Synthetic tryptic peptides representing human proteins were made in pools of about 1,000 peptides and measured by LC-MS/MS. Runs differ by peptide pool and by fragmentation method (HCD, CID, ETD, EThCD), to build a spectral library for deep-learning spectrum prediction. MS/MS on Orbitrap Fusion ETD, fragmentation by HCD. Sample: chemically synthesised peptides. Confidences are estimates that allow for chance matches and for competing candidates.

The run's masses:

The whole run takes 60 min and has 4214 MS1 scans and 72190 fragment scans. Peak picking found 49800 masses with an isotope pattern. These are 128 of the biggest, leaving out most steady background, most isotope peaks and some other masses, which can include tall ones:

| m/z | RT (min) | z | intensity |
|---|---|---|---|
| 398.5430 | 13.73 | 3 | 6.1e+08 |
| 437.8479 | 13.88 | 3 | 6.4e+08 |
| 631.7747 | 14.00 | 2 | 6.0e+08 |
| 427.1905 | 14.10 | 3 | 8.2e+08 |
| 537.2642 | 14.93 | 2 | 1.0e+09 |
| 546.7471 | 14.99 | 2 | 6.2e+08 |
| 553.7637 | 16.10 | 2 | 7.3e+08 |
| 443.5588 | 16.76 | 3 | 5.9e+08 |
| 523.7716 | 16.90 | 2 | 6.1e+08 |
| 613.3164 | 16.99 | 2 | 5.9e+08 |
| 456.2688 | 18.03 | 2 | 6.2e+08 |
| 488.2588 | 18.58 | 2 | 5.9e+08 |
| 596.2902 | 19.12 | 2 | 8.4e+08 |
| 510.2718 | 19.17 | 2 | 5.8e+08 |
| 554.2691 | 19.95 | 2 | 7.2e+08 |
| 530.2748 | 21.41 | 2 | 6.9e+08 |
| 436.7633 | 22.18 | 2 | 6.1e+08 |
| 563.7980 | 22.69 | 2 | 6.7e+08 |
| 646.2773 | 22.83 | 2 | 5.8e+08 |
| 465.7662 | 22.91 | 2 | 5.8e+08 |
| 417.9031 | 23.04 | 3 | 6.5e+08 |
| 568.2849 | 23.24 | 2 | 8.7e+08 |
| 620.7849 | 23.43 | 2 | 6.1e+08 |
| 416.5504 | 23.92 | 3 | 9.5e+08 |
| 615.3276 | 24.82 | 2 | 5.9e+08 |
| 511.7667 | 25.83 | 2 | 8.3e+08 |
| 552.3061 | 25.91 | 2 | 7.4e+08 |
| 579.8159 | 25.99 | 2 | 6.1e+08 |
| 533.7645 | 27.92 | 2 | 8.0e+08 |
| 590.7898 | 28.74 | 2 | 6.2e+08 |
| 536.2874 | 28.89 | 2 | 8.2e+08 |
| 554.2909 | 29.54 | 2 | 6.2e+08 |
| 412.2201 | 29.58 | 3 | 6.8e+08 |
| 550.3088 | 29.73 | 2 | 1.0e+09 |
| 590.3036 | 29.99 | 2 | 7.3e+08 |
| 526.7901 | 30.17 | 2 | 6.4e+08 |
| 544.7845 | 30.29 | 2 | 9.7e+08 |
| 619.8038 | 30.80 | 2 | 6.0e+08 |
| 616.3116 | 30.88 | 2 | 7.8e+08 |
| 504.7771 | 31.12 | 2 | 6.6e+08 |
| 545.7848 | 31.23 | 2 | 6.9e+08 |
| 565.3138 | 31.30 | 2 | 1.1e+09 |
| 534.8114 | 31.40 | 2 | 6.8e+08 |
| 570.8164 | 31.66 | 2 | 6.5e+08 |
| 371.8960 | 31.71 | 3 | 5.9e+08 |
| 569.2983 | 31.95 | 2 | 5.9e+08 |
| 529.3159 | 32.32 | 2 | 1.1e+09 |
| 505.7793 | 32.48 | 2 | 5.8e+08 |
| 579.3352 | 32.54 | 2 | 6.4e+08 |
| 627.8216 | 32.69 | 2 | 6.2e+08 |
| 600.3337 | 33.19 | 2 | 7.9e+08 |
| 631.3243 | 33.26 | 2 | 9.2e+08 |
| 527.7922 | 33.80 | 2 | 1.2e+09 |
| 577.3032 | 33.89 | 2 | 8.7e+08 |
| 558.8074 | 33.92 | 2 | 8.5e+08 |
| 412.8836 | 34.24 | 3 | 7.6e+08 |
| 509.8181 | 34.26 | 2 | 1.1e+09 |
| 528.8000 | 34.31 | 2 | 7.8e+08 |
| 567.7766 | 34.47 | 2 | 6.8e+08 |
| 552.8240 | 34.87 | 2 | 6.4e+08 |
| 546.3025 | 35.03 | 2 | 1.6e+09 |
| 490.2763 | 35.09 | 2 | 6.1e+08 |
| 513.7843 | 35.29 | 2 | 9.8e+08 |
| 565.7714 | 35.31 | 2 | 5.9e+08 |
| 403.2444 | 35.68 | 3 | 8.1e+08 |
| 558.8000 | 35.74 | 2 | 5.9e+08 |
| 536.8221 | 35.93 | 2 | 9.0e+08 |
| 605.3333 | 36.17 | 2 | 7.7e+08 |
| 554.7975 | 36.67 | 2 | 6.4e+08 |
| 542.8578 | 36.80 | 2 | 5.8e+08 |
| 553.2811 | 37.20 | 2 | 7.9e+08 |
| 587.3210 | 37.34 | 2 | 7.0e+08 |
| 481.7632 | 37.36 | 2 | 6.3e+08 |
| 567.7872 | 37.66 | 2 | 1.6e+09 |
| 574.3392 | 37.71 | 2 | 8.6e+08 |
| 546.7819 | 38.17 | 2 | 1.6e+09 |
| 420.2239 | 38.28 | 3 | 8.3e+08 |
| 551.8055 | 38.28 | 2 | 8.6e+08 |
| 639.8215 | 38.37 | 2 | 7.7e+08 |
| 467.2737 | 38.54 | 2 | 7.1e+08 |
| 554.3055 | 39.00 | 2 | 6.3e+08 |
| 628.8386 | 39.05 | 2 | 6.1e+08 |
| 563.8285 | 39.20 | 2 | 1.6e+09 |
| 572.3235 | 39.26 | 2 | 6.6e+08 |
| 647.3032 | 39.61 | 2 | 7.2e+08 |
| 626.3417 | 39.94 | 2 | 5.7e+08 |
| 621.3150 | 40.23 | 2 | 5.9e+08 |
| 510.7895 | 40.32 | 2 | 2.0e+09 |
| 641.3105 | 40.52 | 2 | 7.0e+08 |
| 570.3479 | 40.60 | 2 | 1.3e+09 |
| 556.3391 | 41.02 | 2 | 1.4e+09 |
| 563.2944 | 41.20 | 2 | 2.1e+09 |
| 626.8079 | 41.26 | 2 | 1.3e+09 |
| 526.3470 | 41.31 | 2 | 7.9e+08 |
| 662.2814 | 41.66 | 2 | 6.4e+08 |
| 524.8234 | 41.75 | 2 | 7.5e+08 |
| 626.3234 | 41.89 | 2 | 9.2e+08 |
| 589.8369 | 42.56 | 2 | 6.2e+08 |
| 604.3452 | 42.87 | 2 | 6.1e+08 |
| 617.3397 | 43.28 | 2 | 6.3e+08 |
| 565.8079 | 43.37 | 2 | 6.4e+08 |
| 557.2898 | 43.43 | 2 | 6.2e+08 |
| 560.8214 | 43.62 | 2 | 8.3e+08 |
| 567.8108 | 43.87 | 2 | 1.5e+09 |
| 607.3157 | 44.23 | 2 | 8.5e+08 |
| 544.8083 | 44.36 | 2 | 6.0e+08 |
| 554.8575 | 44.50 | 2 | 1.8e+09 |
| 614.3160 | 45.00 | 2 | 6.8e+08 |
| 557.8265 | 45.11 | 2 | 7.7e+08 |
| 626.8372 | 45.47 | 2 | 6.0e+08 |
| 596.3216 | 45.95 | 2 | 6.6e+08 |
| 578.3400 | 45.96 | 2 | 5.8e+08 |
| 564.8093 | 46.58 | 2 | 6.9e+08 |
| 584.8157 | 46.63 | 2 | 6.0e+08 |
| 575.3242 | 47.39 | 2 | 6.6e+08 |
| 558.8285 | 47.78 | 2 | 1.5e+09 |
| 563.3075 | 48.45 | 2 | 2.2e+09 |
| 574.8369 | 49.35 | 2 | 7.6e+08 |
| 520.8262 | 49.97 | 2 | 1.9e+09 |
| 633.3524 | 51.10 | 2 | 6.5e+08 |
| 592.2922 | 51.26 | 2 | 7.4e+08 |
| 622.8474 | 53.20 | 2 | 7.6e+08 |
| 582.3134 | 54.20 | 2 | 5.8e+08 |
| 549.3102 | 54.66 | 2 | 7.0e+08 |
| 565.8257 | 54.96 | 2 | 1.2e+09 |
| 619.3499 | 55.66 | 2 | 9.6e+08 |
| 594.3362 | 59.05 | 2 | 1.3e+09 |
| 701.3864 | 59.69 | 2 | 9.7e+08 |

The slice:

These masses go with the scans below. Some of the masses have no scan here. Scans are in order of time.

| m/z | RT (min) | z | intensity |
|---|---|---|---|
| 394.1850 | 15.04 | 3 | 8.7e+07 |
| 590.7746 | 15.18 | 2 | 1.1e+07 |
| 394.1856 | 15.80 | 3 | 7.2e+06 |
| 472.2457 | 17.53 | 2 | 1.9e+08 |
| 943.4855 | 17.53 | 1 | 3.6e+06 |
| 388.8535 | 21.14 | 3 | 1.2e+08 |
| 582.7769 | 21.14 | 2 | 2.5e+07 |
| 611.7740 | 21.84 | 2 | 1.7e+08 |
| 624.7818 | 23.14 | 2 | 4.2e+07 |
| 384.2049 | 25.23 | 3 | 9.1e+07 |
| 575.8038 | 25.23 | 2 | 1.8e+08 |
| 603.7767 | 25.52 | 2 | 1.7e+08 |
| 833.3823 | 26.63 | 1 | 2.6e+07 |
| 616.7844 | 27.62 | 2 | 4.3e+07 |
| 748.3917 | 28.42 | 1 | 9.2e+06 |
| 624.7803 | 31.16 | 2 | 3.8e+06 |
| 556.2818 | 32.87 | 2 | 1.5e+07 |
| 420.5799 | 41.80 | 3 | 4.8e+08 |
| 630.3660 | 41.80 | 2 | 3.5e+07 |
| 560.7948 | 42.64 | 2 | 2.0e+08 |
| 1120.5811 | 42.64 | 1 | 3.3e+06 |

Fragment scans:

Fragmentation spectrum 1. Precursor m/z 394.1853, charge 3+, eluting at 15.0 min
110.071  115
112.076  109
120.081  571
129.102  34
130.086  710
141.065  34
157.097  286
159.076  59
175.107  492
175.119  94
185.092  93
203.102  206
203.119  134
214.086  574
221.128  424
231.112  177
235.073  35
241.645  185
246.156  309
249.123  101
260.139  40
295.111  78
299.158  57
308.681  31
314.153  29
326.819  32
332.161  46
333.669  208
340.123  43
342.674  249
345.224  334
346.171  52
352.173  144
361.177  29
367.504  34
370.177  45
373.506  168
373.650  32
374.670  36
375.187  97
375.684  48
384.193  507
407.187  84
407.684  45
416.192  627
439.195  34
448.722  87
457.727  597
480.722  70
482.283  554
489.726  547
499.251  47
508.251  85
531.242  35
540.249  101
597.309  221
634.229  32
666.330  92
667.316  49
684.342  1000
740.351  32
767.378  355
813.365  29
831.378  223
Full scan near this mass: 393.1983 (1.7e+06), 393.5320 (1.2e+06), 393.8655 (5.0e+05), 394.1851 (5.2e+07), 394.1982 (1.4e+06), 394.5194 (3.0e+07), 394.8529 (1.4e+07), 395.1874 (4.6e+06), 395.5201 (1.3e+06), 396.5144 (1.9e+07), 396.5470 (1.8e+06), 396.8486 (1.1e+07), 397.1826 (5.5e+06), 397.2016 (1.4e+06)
Putative peptide: TTFM(ox)SDHVAR
Certainty: 0.99
Peaks accounted for: 110.071 = immonium H; 120.081 = immonium F; 175.107 = a2; 175.119 = y1; 185.092 = b2-H2O; 203.102 = b2; 221.128 = internal-TF-CO; 231.112 = internal-TF-H2O; 235.073 = internal-M(ox)S; 241.645 = y4++; 246.156 = y2; 249.123 = internal-TF; 295.111 = internal-FM(ox); 299.158 = y5++; 326.819 = y8+++; 332.161 = b3-H2O; 333.669 = y6-H2O++; 340.123 = internal-SDH; 342.674 = y6++; 345.224 = y3; 384.193 = y7-CH4SO++; 407.187 = y7-H2O++; 407.684 = y7-H2O++ iso1; 416.192 = y7++; 439.195 = internal-SDHV; 457.727 = y8-CH4SO++; 480.722 = y8-H2O++; 482.283 = y4; 489.726 = y8++; 508.251 = y9-CH4SO++; 531.242 = y9-H2O++; 540.249 = y9++; 597.309 = y5; 666.330 = y6-H2O; 667.316 = y6-NH3; 684.342 = y6; 767.378 = y7-CH4SO; 813.365 = y7-H2O; 831.378 = y7

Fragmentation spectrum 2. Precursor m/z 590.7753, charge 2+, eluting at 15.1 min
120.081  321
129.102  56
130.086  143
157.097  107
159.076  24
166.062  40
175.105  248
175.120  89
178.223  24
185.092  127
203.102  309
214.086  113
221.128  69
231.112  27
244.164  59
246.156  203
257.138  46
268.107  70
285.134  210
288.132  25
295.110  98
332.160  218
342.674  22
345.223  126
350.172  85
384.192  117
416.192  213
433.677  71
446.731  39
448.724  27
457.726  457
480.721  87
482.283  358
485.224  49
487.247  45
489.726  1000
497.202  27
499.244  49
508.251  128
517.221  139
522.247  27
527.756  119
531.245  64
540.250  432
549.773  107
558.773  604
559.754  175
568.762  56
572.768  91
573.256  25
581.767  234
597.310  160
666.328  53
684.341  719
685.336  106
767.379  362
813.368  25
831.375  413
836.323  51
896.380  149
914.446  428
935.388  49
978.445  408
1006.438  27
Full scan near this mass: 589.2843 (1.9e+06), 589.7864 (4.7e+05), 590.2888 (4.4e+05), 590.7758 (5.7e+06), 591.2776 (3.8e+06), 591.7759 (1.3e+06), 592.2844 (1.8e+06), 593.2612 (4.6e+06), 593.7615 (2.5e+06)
The same neutral mass as scan 1, in a different charge state and at about the same time. Recurring here: scan 1's y4, y5, y6, y6++, y7, y7++, y8++ and y9++.
Putative peptide: TTFM(ox)SDHVAR
Certainty: 0.99
Peaks accounted for: 120.081 = immonium F; 175.105 = a2; 175.120 = y1; 185.092 = b2-H2O; 203.102 = b2; 246.156 = y2; 295.110 = internal-FM(ox); 332.160 = b3-H2O; 342.674 = y6++; 345.223 = y3; 350.172 = b3; 384.192 = y7-CH4SO++; 416.192 = y7++; 457.726 = y8-CH4SO++; 480.721 = y8-H2O++; 482.283 = y4; 489.726 = y8++; 497.202 = b4; 508.251 = y9-CH4SO++; 531.245 = y9-H2O++; 540.250 = y9++; 558.773 = prec-CH4SO++; 581.767 = prec-H2O++; 597.310 = y5; 666.328 = y6-H2O; 684.341 = y6; 685.336 = y6 iso1; 767.379 = y7-CH4SO; 813.368 = y7-H2O; 831.375 = y7; 836.323 = b7; 914.446 = y8-CH4SO; 935.388 = b8; 978.445 = y8; 1006.438 = b9

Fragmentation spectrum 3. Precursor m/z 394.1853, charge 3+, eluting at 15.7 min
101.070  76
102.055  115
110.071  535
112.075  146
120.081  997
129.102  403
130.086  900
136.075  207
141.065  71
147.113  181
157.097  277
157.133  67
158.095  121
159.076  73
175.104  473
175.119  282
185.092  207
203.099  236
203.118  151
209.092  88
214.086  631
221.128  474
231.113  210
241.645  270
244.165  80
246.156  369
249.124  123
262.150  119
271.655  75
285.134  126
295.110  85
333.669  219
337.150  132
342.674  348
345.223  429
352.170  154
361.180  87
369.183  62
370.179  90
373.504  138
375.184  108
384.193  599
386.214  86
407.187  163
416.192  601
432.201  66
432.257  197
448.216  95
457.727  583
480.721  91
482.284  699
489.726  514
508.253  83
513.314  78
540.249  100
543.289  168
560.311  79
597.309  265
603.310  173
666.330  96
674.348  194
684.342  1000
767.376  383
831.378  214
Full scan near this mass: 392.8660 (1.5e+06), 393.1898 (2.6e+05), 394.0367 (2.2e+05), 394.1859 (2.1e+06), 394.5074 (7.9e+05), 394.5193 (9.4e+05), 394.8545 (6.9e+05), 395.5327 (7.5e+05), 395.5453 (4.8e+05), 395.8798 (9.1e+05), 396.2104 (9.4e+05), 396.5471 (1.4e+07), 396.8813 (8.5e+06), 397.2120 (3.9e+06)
Same precursor as scan 1. Recurring here: that scan's y4++, y5, y6, y6++, y7, y7++, y8++ and y9++.
Putative peptide: TTFM(ox)SDHVAR
Certainty: 0.99
Peaks accounted for: 110.071 = immonium H; 120.081 = immonium F; 158.095 = y1-NH3; 175.119 = y1; 185.092 = b2-H2O; 203.099 = b2; 221.128 = internal-TF-CO; 231.113 = internal-TF-H2O; 241.645 = y4++; 246.156 = y2; 249.124 = internal-TF; 295.110 = internal-FM(ox); 333.669 = y6-H2O++; 342.674 = y6++; 345.223 = y3; 384.193 = y7-CH4SO++; 407.187 = y7-H2O++; 416.192 = y7++; 457.727 = y8-CH4SO++; 480.721 = y8-H2O++; 482.284 = y4; 489.726 = y8++; 508.253 = y9-CH4SO++; 540.249 = y9++; 597.309 = y5; 666.330 = y6-H2O; 684.342 = y6; 767.376 = y7-CH4SO; 831.378 = y7

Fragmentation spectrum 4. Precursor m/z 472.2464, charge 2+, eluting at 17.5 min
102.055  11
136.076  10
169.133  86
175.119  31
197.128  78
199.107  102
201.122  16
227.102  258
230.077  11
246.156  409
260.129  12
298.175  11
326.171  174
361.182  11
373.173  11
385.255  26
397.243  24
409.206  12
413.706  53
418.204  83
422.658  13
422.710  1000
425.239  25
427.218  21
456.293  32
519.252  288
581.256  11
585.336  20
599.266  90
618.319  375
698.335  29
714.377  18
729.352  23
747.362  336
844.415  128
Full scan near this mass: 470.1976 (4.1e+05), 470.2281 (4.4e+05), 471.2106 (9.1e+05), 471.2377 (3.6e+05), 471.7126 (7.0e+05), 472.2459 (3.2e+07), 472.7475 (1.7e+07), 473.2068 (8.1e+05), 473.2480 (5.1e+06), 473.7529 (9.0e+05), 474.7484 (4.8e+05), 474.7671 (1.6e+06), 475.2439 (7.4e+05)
Putative peptide: VPEVTGDAR
Certainty: 0.99
Peaks accounted for: 102.055 = immonium E; 169.133 = a2; 175.119 = y1; 197.128 = b2; 199.107 = internal-PE-CO; 201.122 = internal-VT; 227.102 = internal-PE; 246.156 = y2; 260.129 = y5++; 298.175 = a3; 326.171 = b3; 361.182 = y3; 373.173 = internal-VTGD; 397.243 = a4; 413.706 = y8-H2O++; 418.204 = y4; 422.710 = y8++; 425.239 = b4; 427.218 = internal-PEVT; 519.252 = y5; 599.266 = internal-PEVTGD; 618.319 = y6; 698.335 = b7; 729.352 = y7-H2O; 747.362 = y7; 844.415 = y8

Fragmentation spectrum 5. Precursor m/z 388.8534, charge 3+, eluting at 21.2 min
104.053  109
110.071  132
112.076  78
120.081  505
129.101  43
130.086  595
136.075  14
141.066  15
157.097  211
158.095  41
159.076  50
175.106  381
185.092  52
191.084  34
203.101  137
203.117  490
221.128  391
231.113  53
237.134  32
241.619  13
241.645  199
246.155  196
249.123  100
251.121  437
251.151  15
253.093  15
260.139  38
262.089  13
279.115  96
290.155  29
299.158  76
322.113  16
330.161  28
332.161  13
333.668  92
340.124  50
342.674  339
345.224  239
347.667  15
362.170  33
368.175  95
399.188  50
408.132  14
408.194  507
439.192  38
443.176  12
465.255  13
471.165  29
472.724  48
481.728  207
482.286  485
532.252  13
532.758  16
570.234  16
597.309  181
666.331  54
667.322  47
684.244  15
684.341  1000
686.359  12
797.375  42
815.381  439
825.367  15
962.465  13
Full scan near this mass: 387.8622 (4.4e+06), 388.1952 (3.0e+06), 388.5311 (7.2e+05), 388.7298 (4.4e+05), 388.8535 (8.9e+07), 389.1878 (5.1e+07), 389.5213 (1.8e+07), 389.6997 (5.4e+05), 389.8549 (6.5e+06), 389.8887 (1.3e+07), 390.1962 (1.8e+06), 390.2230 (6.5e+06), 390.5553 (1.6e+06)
Against scan 1, this peptide measures about 16.00 Da lighter. The peaks in common include that scan's y2, y3, y4, y4++, y5, y5++, y6 and y6++. Moved by the same mass, divided by the ion's charge: scan 1's y7 to 815.381, y7++ to 408.194, y8++ to 481.728, y9++ to 532.252.
Putative peptide: TTFMSDHVAR
Certainty: 0.99
Peaks accounted for: 104.053 = immonium M; 110.071 = immonium H; 120.081 = immonium F; 175.106 = a2; 185.092 = b2-H2O; 203.101 = b2; 221.128 = internal-TF-CO; 231.113 = internal-TF-H2O; 237.134 = internal-HV; 241.645 = y4++; 246.155 = y2; 249.123 = internal-TF; 251.121 = internal-FM-CO; 253.093 = internal-DH; 279.115 = internal-FM; 290.155 = y5-H2O++; 299.158 = y5++; 322.113 = internal-SDH-H2O; 332.161 = b3-H2O; 333.668 = y6-H2O++; 340.124 = internal-SDH; 342.674 = y6++; 345.224 = y3; 399.188 = y7-H2O++; 408.194 = y7++; 439.192 = internal-SDHV; 465.255 = y4-NH3; 471.165 = internal-MSDH; 472.724 = y8-H2O++; 481.728 = y8++; 482.286 = y4; 532.252 = y9++; 532.758 = y9++ iso1; 597.309 = y5; 666.331 = y6-H2O; 667.322 = y6-H2O iso1; 684.341 = y6; 797.375 = y7-H2O; 815.381 = y7

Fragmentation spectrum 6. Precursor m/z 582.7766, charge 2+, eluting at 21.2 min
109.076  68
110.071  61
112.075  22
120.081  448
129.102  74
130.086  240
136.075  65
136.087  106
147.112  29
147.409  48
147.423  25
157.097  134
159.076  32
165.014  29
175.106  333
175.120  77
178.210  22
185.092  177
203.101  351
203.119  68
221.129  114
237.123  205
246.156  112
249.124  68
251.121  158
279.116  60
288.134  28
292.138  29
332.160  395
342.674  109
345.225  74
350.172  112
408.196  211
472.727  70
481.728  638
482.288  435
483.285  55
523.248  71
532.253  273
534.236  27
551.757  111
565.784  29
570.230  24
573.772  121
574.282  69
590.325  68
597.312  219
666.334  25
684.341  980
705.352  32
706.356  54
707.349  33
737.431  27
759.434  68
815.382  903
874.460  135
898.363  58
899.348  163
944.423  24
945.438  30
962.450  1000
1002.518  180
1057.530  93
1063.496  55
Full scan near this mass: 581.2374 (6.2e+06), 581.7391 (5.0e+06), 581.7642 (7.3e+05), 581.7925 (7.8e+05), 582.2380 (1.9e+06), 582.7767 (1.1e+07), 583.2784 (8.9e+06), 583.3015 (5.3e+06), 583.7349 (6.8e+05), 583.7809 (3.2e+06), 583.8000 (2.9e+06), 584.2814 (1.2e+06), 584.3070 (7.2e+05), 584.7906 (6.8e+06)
Same neutral mass as scan 5, in a different charge state and at about the same time. Recurring here: that scan's y4, y5, y6, y6++, y7, y7++, y8++ and y9++.
Putative peptide: TTFMSDHVAR
Certainty: 0.99
Peaks accounted for: 110.071 = immonium H; 120.081 = immonium F; 175.106 = a2; 175.120 = y1; 185.092 = b2-H2O; 203.101 = b2; 221.129 = internal-TF-CO; 246.156 = y2; 249.124 = internal-TF; 251.121 = internal-FM-CO; 279.116 = internal-FM; 332.160 = b3-H2O; 342.674 = y6++; 345.225 = y3; 350.172 = b3; 408.196 = y7++; 472.727 = y8-H2O++; 481.728 = y8++; 482.288 = y4; 483.285 = y4 iso1; 523.248 = y9-H2O++; 532.253 = y9++; 573.772 = prec-H2O++; 574.282 = prec-H2O++ iso1; 597.312 = y5; 666.334 = y6-H2O; 684.341 = y6; 815.382 = y7; 962.450 = y8; 1063.496 = y9

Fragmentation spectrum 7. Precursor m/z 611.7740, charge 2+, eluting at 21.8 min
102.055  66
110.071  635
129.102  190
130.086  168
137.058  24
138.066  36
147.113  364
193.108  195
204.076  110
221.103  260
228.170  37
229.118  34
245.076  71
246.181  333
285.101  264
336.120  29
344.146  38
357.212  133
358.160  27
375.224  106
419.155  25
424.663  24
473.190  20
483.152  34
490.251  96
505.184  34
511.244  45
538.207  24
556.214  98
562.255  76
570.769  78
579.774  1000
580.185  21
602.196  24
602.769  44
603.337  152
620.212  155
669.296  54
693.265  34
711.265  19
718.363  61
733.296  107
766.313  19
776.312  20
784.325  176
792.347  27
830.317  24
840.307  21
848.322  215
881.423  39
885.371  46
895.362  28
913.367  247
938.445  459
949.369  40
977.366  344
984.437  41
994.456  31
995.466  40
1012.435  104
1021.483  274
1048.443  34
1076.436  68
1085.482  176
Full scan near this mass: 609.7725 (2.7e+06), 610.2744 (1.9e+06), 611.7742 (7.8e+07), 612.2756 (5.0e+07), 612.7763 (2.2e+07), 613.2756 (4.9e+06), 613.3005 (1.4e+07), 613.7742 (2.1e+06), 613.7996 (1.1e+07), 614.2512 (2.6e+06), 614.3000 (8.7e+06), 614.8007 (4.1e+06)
Putative peptide: HM(ox)GYDIDEVK
Certainty: 0.99
Peaks accounted for: 102.055 = immonium E; 110.071 = immonium H; 129.102 = y1-H2O; 130.086 = y1-NH3; 147.113 = y1; 221.103 = b2-CH4SO; 228.170 = y2-H2O; 229.118 = internal-DI; 245.076 = internal-DE; 246.181 = y2; 285.101 = b2; 336.120 = internal-GYD; 344.146 = internal-DID; 357.212 = y3-H2O; 358.160 = internal-IDE; 375.224 = y3; 424.663 = b7++; 473.190 = internal-DIDE; 483.152 = internal-M(ox)GYD; 490.251 = y4; 505.184 = b4; 556.214 = b5-CH4SO; 579.774 = prec-CH4SO++; 602.196 = b5-H2O; 602.769 = prec-H2O++; 603.337 = y5; 620.212 = b5; 669.296 = b6-CH4SO; 718.363 = y6; 733.296 = b6; 784.325 = b7-CH4SO; 830.317 = b7-H2O; 848.322 = b7; 881.423 = y7; 913.367 = b8-CH4SO; 938.445 = y8; 949.369 = a8; 977.366 = b8; 1012.435 = b9-CH4SO; 1021.483 = y9-CH4SO; 1048.443 = a9; 1076.436 = b9; 1085.482 = y9

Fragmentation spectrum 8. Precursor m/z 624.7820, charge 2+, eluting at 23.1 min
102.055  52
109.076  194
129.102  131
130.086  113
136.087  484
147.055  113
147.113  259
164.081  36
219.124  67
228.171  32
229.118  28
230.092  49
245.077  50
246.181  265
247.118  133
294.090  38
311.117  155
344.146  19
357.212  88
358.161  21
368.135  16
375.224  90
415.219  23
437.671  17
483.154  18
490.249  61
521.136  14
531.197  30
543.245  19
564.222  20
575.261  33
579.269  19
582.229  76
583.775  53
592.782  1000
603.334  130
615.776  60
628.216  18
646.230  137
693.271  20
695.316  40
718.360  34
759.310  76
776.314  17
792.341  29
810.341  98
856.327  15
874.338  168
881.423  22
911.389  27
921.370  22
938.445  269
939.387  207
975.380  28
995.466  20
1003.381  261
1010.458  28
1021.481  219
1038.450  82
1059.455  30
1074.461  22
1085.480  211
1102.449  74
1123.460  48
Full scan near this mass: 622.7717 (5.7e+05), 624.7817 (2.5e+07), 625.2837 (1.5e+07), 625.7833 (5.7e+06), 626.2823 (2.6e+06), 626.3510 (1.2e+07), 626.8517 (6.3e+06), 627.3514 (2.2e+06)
Relative to scan 7, the neutral mass is about 26.02 Da heavier. Recurring here: that scan's y2, y3, y4, y5, y6, y7, y8 and y9. Moved by the same mass: that scan's b2 to 311.117, b4 to 531.197, b5 to 646.230, b6 to 759.310, b7 to 874.338.
Putative peptide: (+26)-HM(ox)GYDIDEVK
Certainty: 0.70
Peaks accounted for: 102.055 = immonium E; 129.102 = y1-H2O; 130.086 = y1-NH3; 136.087 = a1; 147.113 = y1; 164.081 = b1; 228.171 = y2-H2O; 229.118 = internal-DI; 245.077 = internal-DE; 246.181 = y2; 247.118 = b2-CH4SO; 311.117 = b2; 344.146 = internal-DID; 357.212 = y3-H2O; 358.161 = internal-IDE; 368.135 = b3; 375.224 = y3; 437.671 = b7++; 483.154 = internal-M(ox)GYD; 490.249 = y4; 531.197 = b4; 543.245 = y9++; 582.229 = b5-CH4SO; 592.782 = prec-CH4SO++; 603.334 = y5; 615.776 = prec-H2O++; 628.216 = b5-H2O; 646.230 = b5; 695.316 = b6-CH4SO; 718.360 = y6; 759.310 = b6; 810.341 = b7-CH4SO; 856.327 = b7-H2O; 874.338 = b7; 881.423 = y7; 938.445 = y8; 939.387 = b8-CH4SO; 975.380 = a8; 1003.381 = b8; 1021.481 = y9-CH4SO; 1038.450 = b9-CH4SO; 1074.461 = a9; 1085.480 = y9; 1102.449 = b9

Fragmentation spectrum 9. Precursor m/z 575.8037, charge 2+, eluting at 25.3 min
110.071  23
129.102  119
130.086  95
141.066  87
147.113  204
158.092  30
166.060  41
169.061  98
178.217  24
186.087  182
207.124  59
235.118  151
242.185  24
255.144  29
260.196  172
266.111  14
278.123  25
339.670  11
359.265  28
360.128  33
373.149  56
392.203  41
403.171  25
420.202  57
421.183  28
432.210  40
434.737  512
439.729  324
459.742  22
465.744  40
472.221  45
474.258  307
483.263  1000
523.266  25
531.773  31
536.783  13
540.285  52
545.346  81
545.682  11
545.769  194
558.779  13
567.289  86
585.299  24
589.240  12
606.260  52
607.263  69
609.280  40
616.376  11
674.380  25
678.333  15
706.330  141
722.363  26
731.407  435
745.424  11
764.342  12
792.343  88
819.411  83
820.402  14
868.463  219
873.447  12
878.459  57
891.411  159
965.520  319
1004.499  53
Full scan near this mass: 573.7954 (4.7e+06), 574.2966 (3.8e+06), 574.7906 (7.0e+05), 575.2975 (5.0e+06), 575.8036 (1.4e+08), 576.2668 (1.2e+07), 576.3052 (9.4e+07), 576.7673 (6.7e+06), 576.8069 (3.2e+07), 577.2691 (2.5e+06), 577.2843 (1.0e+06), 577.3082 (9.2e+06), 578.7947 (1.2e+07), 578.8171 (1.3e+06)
Putative peptide: ANPHGEWVLK
Certainty: 0.99
Peaks accounted for: 110.071 = immonium H; 129.102 = y1-H2O; 130.086 = y1-NH3; 147.113 = y1; 158.092 = a2; 169.061 = b2-NH3; 186.087 = b2; 207.124 = internal-PH-CO; 235.118 = internal-PH; 242.185 = y2-H2O; 255.144 = a3; 260.196 = y2; 266.111 = b3-NH3; 359.265 = y3; 373.149 = internal-GEW; 392.203 = a4; 403.171 = b4-NH3; 420.202 = b4; 421.183 = internal-PHGE; 434.737 = y7++; 472.221 = internal-GEWV; 474.258 = y8-H2O++; 483.263 = y8++; 531.773 = y9-NH3++; 540.285 = y9++; 545.346 = y4; 567.289 = prec-NH3++; 589.240 = b6-NH3; 606.260 = b6; 607.263 = internal-PHGEW; 674.380 = y5; 706.330 = internal-PHGEWV; 731.407 = y6; 764.342 = a7; 792.343 = b7; 868.463 = y7; 891.411 = b8; 965.520 = y8; 1004.499 = b9

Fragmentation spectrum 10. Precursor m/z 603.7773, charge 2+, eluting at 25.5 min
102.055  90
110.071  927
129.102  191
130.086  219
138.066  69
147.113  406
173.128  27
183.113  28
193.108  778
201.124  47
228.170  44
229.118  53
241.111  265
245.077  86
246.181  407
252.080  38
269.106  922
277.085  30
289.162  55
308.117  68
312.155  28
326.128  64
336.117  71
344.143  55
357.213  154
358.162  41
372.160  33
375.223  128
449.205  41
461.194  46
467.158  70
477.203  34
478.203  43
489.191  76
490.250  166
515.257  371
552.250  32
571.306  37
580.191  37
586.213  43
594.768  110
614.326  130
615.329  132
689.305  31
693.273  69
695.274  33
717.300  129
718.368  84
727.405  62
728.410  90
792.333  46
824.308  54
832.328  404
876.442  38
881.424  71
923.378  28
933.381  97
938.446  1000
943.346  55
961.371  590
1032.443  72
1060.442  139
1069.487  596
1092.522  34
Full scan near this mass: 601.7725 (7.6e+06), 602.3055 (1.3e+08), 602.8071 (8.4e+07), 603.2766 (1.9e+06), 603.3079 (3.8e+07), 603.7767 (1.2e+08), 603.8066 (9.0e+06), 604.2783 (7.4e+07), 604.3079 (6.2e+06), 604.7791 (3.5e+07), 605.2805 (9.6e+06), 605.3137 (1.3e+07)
Relative to scan 7, this peptide measures about 15.99 Da lighter. Recurring here: scan 7's y1, y2, y3, y4, y6, y7 and y8. Moved by the same mass: scan 7's b2 to 269.106, b4 to 489.191, b6 to 717.300, b7 to 832.328, b8 to 961.371.
Putative peptide: HMGYDIDEVK
Certainty: 0.99
Peaks accounted for: 102.055 = immonium E; 110.071 = immonium H; 129.102 = y1-H2O; 130.086 = y1-NH3; 147.113 = y1; 228.170 = y2-H2O; 229.118 = internal-DI; 241.111 = a2; 245.077 = internal-DE; 246.181 = y2; 269.106 = b2; 308.117 = b3-H2O; 326.128 = b3; 336.117 = internal-GYD; 344.143 = internal-DID; 357.213 = y3-H2O; 358.162 = internal-IDE; 375.223 = y3; 449.205 = internal-GYDI; 461.194 = a4; 467.158 = internal-MGYD; 489.191 = b4; 490.250 = y4; 586.213 = b5-H2O; 594.768 = prec-H2O++; 689.305 = a6; 717.300 = b6; 718.368 = y6; 832.328 = b7; 881.424 = y7; 933.381 = a8; 938.446 = y8; 961.371 = b8; 1032.443 = a9; 1060.442 = b9; 1069.487 = y9
Looks chimeric with: LSEM(ox)IVPENR (2+, m/z 602.31): 201.124 = b2; 289.162 = y2; 477.203 = b4; 515.257 = y4; 614.326 = y5; 727.405 = y6

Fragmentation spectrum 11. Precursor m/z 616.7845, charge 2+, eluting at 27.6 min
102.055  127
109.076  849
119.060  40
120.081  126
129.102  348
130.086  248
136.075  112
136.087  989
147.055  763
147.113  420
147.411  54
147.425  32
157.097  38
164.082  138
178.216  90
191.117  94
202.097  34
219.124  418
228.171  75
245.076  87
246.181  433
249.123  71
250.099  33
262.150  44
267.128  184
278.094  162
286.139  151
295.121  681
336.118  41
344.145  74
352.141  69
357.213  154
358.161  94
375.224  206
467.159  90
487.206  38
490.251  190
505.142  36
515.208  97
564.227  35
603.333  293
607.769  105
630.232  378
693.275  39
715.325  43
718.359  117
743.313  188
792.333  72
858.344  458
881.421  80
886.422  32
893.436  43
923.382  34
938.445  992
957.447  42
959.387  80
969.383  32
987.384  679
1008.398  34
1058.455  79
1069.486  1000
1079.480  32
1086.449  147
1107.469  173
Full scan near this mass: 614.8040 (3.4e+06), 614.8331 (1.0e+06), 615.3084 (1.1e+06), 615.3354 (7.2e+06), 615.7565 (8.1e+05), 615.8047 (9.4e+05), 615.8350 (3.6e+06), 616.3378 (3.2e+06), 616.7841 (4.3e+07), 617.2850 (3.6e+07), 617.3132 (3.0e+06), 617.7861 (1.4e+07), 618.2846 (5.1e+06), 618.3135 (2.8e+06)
Against scan 10, this peptide measures about 26.01 Da heavier. Shared peaks include that scan's y1, y2, y3, y4, y6, y7, y8 and y9. Shifted by that mass: that scan's b2 to 295.121, b3 to 352.141, b4 to 515.208, b6 to 743.313, b7 to 858.344.
Putative peptide: (+26)-HMGYDIDEVK
Certainty: 0.75
Peaks accounted for: 102.055 = immonium E; 129.102 = y1-H2O; 130.086 = y1-NH3; 136.075 = immonium Y; 136.087 = a1; 147.113 = y1; 164.082 = b1; 228.171 = y2-H2O; 245.076 = internal-DE; 246.181 = y2; 267.128 = a2; 295.121 = b2; 336.118 = internal-GYD; 344.145 = internal-DID; 352.141 = b3; 357.213 = y3-H2O; 358.161 = internal-IDE; 375.224 = y3; 467.159 = internal-MGYD; 487.206 = a4; 490.251 = y4; 515.208 = b4; 603.333 = y5; 607.769 = prec-H2O++; 630.232 = b5; 715.325 = a6; 718.359 = y6; 743.313 = b6; 858.344 = b7; 881.421 = y7; 938.445 = y8; 959.387 = a8; 969.383 = b8-H2O; 987.384 = b8; 1058.455 = a9; 1069.486 = y9; 1086.449 = b9

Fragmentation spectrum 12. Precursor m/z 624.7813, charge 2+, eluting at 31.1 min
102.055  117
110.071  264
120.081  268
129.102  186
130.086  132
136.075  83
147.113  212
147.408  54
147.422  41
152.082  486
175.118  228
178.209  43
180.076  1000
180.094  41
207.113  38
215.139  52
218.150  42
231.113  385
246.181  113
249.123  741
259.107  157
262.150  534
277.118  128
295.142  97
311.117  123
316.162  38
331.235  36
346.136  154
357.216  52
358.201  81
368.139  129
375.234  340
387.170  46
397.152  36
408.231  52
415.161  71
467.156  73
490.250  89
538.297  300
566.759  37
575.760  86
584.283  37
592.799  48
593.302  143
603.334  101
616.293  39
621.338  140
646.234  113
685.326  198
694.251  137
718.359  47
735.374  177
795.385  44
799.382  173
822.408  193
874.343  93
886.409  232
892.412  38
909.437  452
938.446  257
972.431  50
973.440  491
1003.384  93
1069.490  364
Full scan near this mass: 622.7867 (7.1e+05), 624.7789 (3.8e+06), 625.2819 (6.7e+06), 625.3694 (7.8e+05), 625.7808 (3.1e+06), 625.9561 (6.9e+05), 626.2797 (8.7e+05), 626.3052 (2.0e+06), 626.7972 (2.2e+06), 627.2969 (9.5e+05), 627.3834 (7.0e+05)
Compared with scan 10, this peptide measures about 42.01 Da heavier. The peaks in common include scan 10's y1, y2, y4, y6, y8 and y9. Shifted by that mass: scan 10's b2 to 311.117, b3 to 368.139, b7 to 874.343, b8 to 1003.384.
Putative peptide: (ac)-HMGYDIDEVK
Certainty: 0.85
Peaks accounted for: 102.055 = immonium E; 110.071 = immonium H; 129.102 = y1-H2O; 130.086 = y1-NH3; 136.075 = immonium Y; 147.113 = y1; 152.082 = a1; 180.076 = b1; 246.181 = y2; 311.117 = b2; 357.216 = y3-H2O; 358.201 = y3-NH3; 368.139 = b3; 467.156 = internal-MGYD; 490.250 = y4; 603.334 = y5; 646.234 = b5; 718.359 = y6; 874.343 = b7; 938.446 = y8; 1003.384 = b8; 1069.490 = y9

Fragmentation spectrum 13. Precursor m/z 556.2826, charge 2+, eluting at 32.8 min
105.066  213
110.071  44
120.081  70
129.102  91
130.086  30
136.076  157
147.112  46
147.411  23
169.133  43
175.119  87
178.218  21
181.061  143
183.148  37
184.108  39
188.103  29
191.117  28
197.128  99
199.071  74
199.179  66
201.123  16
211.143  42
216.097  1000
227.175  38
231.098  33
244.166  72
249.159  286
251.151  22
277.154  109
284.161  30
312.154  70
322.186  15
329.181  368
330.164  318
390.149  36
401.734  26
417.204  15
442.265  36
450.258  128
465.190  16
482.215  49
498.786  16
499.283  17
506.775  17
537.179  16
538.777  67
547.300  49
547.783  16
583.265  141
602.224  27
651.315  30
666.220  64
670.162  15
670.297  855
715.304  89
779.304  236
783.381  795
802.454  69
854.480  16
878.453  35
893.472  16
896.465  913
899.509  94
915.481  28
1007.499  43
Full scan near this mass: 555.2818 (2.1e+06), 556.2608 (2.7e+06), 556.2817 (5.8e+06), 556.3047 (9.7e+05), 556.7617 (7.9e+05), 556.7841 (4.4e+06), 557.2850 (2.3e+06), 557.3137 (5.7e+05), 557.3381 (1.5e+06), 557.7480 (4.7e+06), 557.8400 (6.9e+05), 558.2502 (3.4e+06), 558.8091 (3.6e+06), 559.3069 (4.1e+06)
Putative peptide: SQLLSTC(cam)FR
Certainty: 0.99
Peaks accounted for: 120.081 = immonium F; 175.119 = y1; 188.103 = a2; 199.071 = b2-NH3; 199.179 = internal-LL-CO; 201.123 = internal-LS; 216.097 = b2; 227.175 = internal-LL; 312.154 = b3-NH3; 322.186 = y2; 329.181 = b3; 442.265 = b4; 465.190 = y3-NH3; 482.215 = y3; 583.265 = y4; 670.297 = y5; 783.381 = y6; 878.453 = y7-H2O; 896.465 = y7; 1007.499 = y8-NH3

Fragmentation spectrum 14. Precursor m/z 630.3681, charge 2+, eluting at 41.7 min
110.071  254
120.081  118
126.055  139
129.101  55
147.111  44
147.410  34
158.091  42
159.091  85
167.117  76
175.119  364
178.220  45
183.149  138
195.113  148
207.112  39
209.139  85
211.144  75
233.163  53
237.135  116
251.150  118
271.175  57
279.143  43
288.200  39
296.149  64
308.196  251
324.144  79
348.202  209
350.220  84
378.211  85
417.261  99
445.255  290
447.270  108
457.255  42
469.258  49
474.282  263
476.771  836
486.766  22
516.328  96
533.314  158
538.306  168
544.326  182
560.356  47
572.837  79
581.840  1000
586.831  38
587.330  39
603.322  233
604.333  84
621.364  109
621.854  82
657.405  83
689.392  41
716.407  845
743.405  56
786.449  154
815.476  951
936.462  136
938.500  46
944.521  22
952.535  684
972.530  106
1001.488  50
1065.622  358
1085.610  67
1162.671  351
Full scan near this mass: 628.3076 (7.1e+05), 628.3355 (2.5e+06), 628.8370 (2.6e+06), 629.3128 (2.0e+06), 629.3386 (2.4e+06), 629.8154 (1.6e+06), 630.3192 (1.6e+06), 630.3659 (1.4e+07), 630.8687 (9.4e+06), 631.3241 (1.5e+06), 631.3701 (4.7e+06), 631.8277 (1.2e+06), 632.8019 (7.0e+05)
Putative peptide: PPLHVIEWLR
Certainty: 0.99
Peaks accounted for: 110.071 = immonium H; 158.091 = y1-NH3; 159.091 = immonium W; 167.117 = a2; 175.119 = y1; 183.149 = internal-PL-CO; 195.113 = b2; 209.139 = internal-HV-CO; 211.144 = internal-PL; 237.135 = internal-HV; 251.150 = internal-LH; 271.175 = y2-NH3; 288.200 = y2; 308.196 = b3; 348.202 = internal-PLH; 350.220 = internal-LHV; 417.261 = a4; 445.255 = b4; 447.270 = internal-PLHV; 457.255 = y3-NH3; 474.282 = y3; 476.771 = y7++; 486.766 = b8++; 516.328 = a5; 533.314 = y8++; 544.326 = b5; 560.356 = internal-PLHVI; 572.837 = y9-H2O++; 581.840 = y9++; 603.322 = y4; 604.333 = y4 iso1; 621.364 = prec-H2O++; 621.854 = prec-NH3++; 657.405 = b6; 689.392 = internal-PLHVIE; 716.407 = y5; 786.449 = b7; 815.476 = y6; 944.521 = a8; 952.535 = y7; 972.530 = b8; 1065.622 = y8; 1085.610 = b9; 1162.671 = y9

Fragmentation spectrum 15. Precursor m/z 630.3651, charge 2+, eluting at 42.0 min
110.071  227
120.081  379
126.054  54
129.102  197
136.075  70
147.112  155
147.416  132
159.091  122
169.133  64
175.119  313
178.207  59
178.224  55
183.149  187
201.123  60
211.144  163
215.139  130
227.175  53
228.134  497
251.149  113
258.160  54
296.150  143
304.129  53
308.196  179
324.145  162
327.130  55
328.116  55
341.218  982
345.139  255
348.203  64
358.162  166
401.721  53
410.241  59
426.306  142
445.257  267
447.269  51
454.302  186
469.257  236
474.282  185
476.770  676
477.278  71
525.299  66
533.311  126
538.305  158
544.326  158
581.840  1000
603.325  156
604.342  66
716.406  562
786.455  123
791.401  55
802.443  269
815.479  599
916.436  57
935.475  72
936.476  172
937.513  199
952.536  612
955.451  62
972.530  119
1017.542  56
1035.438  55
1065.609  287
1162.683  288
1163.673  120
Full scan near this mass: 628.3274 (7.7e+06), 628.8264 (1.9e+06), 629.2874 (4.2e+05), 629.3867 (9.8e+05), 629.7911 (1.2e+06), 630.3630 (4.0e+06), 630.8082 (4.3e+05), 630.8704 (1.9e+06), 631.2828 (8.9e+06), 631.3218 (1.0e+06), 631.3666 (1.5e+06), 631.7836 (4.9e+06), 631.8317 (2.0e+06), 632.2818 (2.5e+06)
The same precursor as scan 14 and at about the same time. The peaks in common include that scan's y5, y6, y7, y7++, y8, y8++, y9 and y9++.
Putative peptide: PPLHVIEWLR
Certainty: 0.99
Peaks accounted for: 110.071 = immonium H; 159.091 = immonium W; 175.119 = y1; 183.149 = internal-PL-CO; 211.144 = internal-PL; 251.149 = internal-LH; 308.196 = b3; 348.203 = internal-PLH; 445.257 = b4; 447.269 = internal-PLHV; 474.282 = y3; 476.770 = y7++; 477.278 = y7++ iso1; 533.311 = y8++; 544.326 = b5; 581.840 = y9++; 603.325 = y4; 716.406 = y5; 786.455 = b7; 815.479 = y6; 952.536 = y7; 972.530 = b8; 1065.609 = y8; 1162.683 = y9; 1163.673 = y9 iso1

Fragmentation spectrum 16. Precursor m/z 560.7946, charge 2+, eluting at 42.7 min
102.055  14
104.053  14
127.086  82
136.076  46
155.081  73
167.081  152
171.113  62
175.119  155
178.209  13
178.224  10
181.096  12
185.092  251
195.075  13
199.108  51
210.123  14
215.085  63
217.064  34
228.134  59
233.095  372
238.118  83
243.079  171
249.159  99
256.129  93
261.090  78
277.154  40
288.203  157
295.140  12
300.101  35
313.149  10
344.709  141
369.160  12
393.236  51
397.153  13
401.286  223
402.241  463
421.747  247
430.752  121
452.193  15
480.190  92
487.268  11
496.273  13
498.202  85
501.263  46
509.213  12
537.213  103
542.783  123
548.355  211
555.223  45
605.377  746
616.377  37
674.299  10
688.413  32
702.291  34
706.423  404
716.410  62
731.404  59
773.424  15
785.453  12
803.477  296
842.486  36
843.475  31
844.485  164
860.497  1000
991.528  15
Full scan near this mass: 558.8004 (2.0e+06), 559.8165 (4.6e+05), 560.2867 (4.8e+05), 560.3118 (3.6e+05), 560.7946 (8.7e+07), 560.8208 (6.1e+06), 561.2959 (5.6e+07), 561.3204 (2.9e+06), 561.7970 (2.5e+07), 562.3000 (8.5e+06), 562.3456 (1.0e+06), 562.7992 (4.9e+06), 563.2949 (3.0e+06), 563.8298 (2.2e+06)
Putative peptide: EMGPTGFLLR
Certainty: 0.99
Peaks accounted for: 102.055 = a1; 104.053 = immonium M; 127.086 = internal-GP-CO; 155.081 = internal-GP; 171.113 = internal-PT-CO; 175.119 = y1; 181.096 = internal-PT-H2O; 199.108 = internal-PT; 233.095 = a2; 238.118 = internal-GPT-H2O; 243.079 = b2-H2O; 256.129 = internal-GPT; 261.090 = b2; 288.203 = y2; 300.101 = b3-H2O; 313.149 = internal-GPTG; 344.709 = y6-H2O++; 393.236 = y7-H2O++; 397.153 = b4-H2O; 401.286 = y3; 402.241 = y7++; 421.747 = y8-H2O++; 430.752 = y8++; 487.268 = y9-H2O++; 496.273 = y9++; 498.202 = b5-H2O; 548.355 = y4; 555.223 = b6-H2O; 605.377 = y5; 688.413 = y6-H2O; 702.291 = b7-H2O; 706.423 = y6; 803.477 = y7; 842.486 = y8-H2O; 843.475 = y8-NH3; 860.497 = y8

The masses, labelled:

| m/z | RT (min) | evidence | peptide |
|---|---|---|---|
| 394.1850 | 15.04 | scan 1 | TTFM(ox)SDHVAR |
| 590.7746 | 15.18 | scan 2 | TTFM(ox)SDHVAR |
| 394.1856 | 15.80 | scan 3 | TTFM(ox)SDHVAR |
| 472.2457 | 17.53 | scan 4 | VPEVTGDAR |
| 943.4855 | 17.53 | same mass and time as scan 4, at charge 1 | VPEVTGDAR |
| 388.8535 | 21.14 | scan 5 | TTFMSDHVAR |
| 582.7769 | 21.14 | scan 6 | TTFMSDHVAR |
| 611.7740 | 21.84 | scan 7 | HM(ox)GYDIDEVK |
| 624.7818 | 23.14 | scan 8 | (+26)-HM(ox)GYDIDEVK (uncertain) |
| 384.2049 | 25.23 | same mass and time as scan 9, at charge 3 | ANPHGEWVLK |
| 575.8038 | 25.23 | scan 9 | ANPHGEWVLK |
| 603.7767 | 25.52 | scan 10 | HMGYDIDEVK |
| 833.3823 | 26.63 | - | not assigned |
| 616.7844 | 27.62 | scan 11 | (+26)-HMGYDIDEVK (uncertain) |
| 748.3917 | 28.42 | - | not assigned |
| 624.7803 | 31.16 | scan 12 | (ac)-HMGYDIDEVK |
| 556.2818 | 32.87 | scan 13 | SQLLSTC(cam)FR |
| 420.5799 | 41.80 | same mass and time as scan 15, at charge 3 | PPLHVIEWLR |
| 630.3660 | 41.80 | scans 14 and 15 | PPLHVIEWLR |
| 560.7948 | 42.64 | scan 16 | EMGPTGFLLR |
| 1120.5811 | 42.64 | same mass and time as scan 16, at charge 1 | EMGPTGFLLR |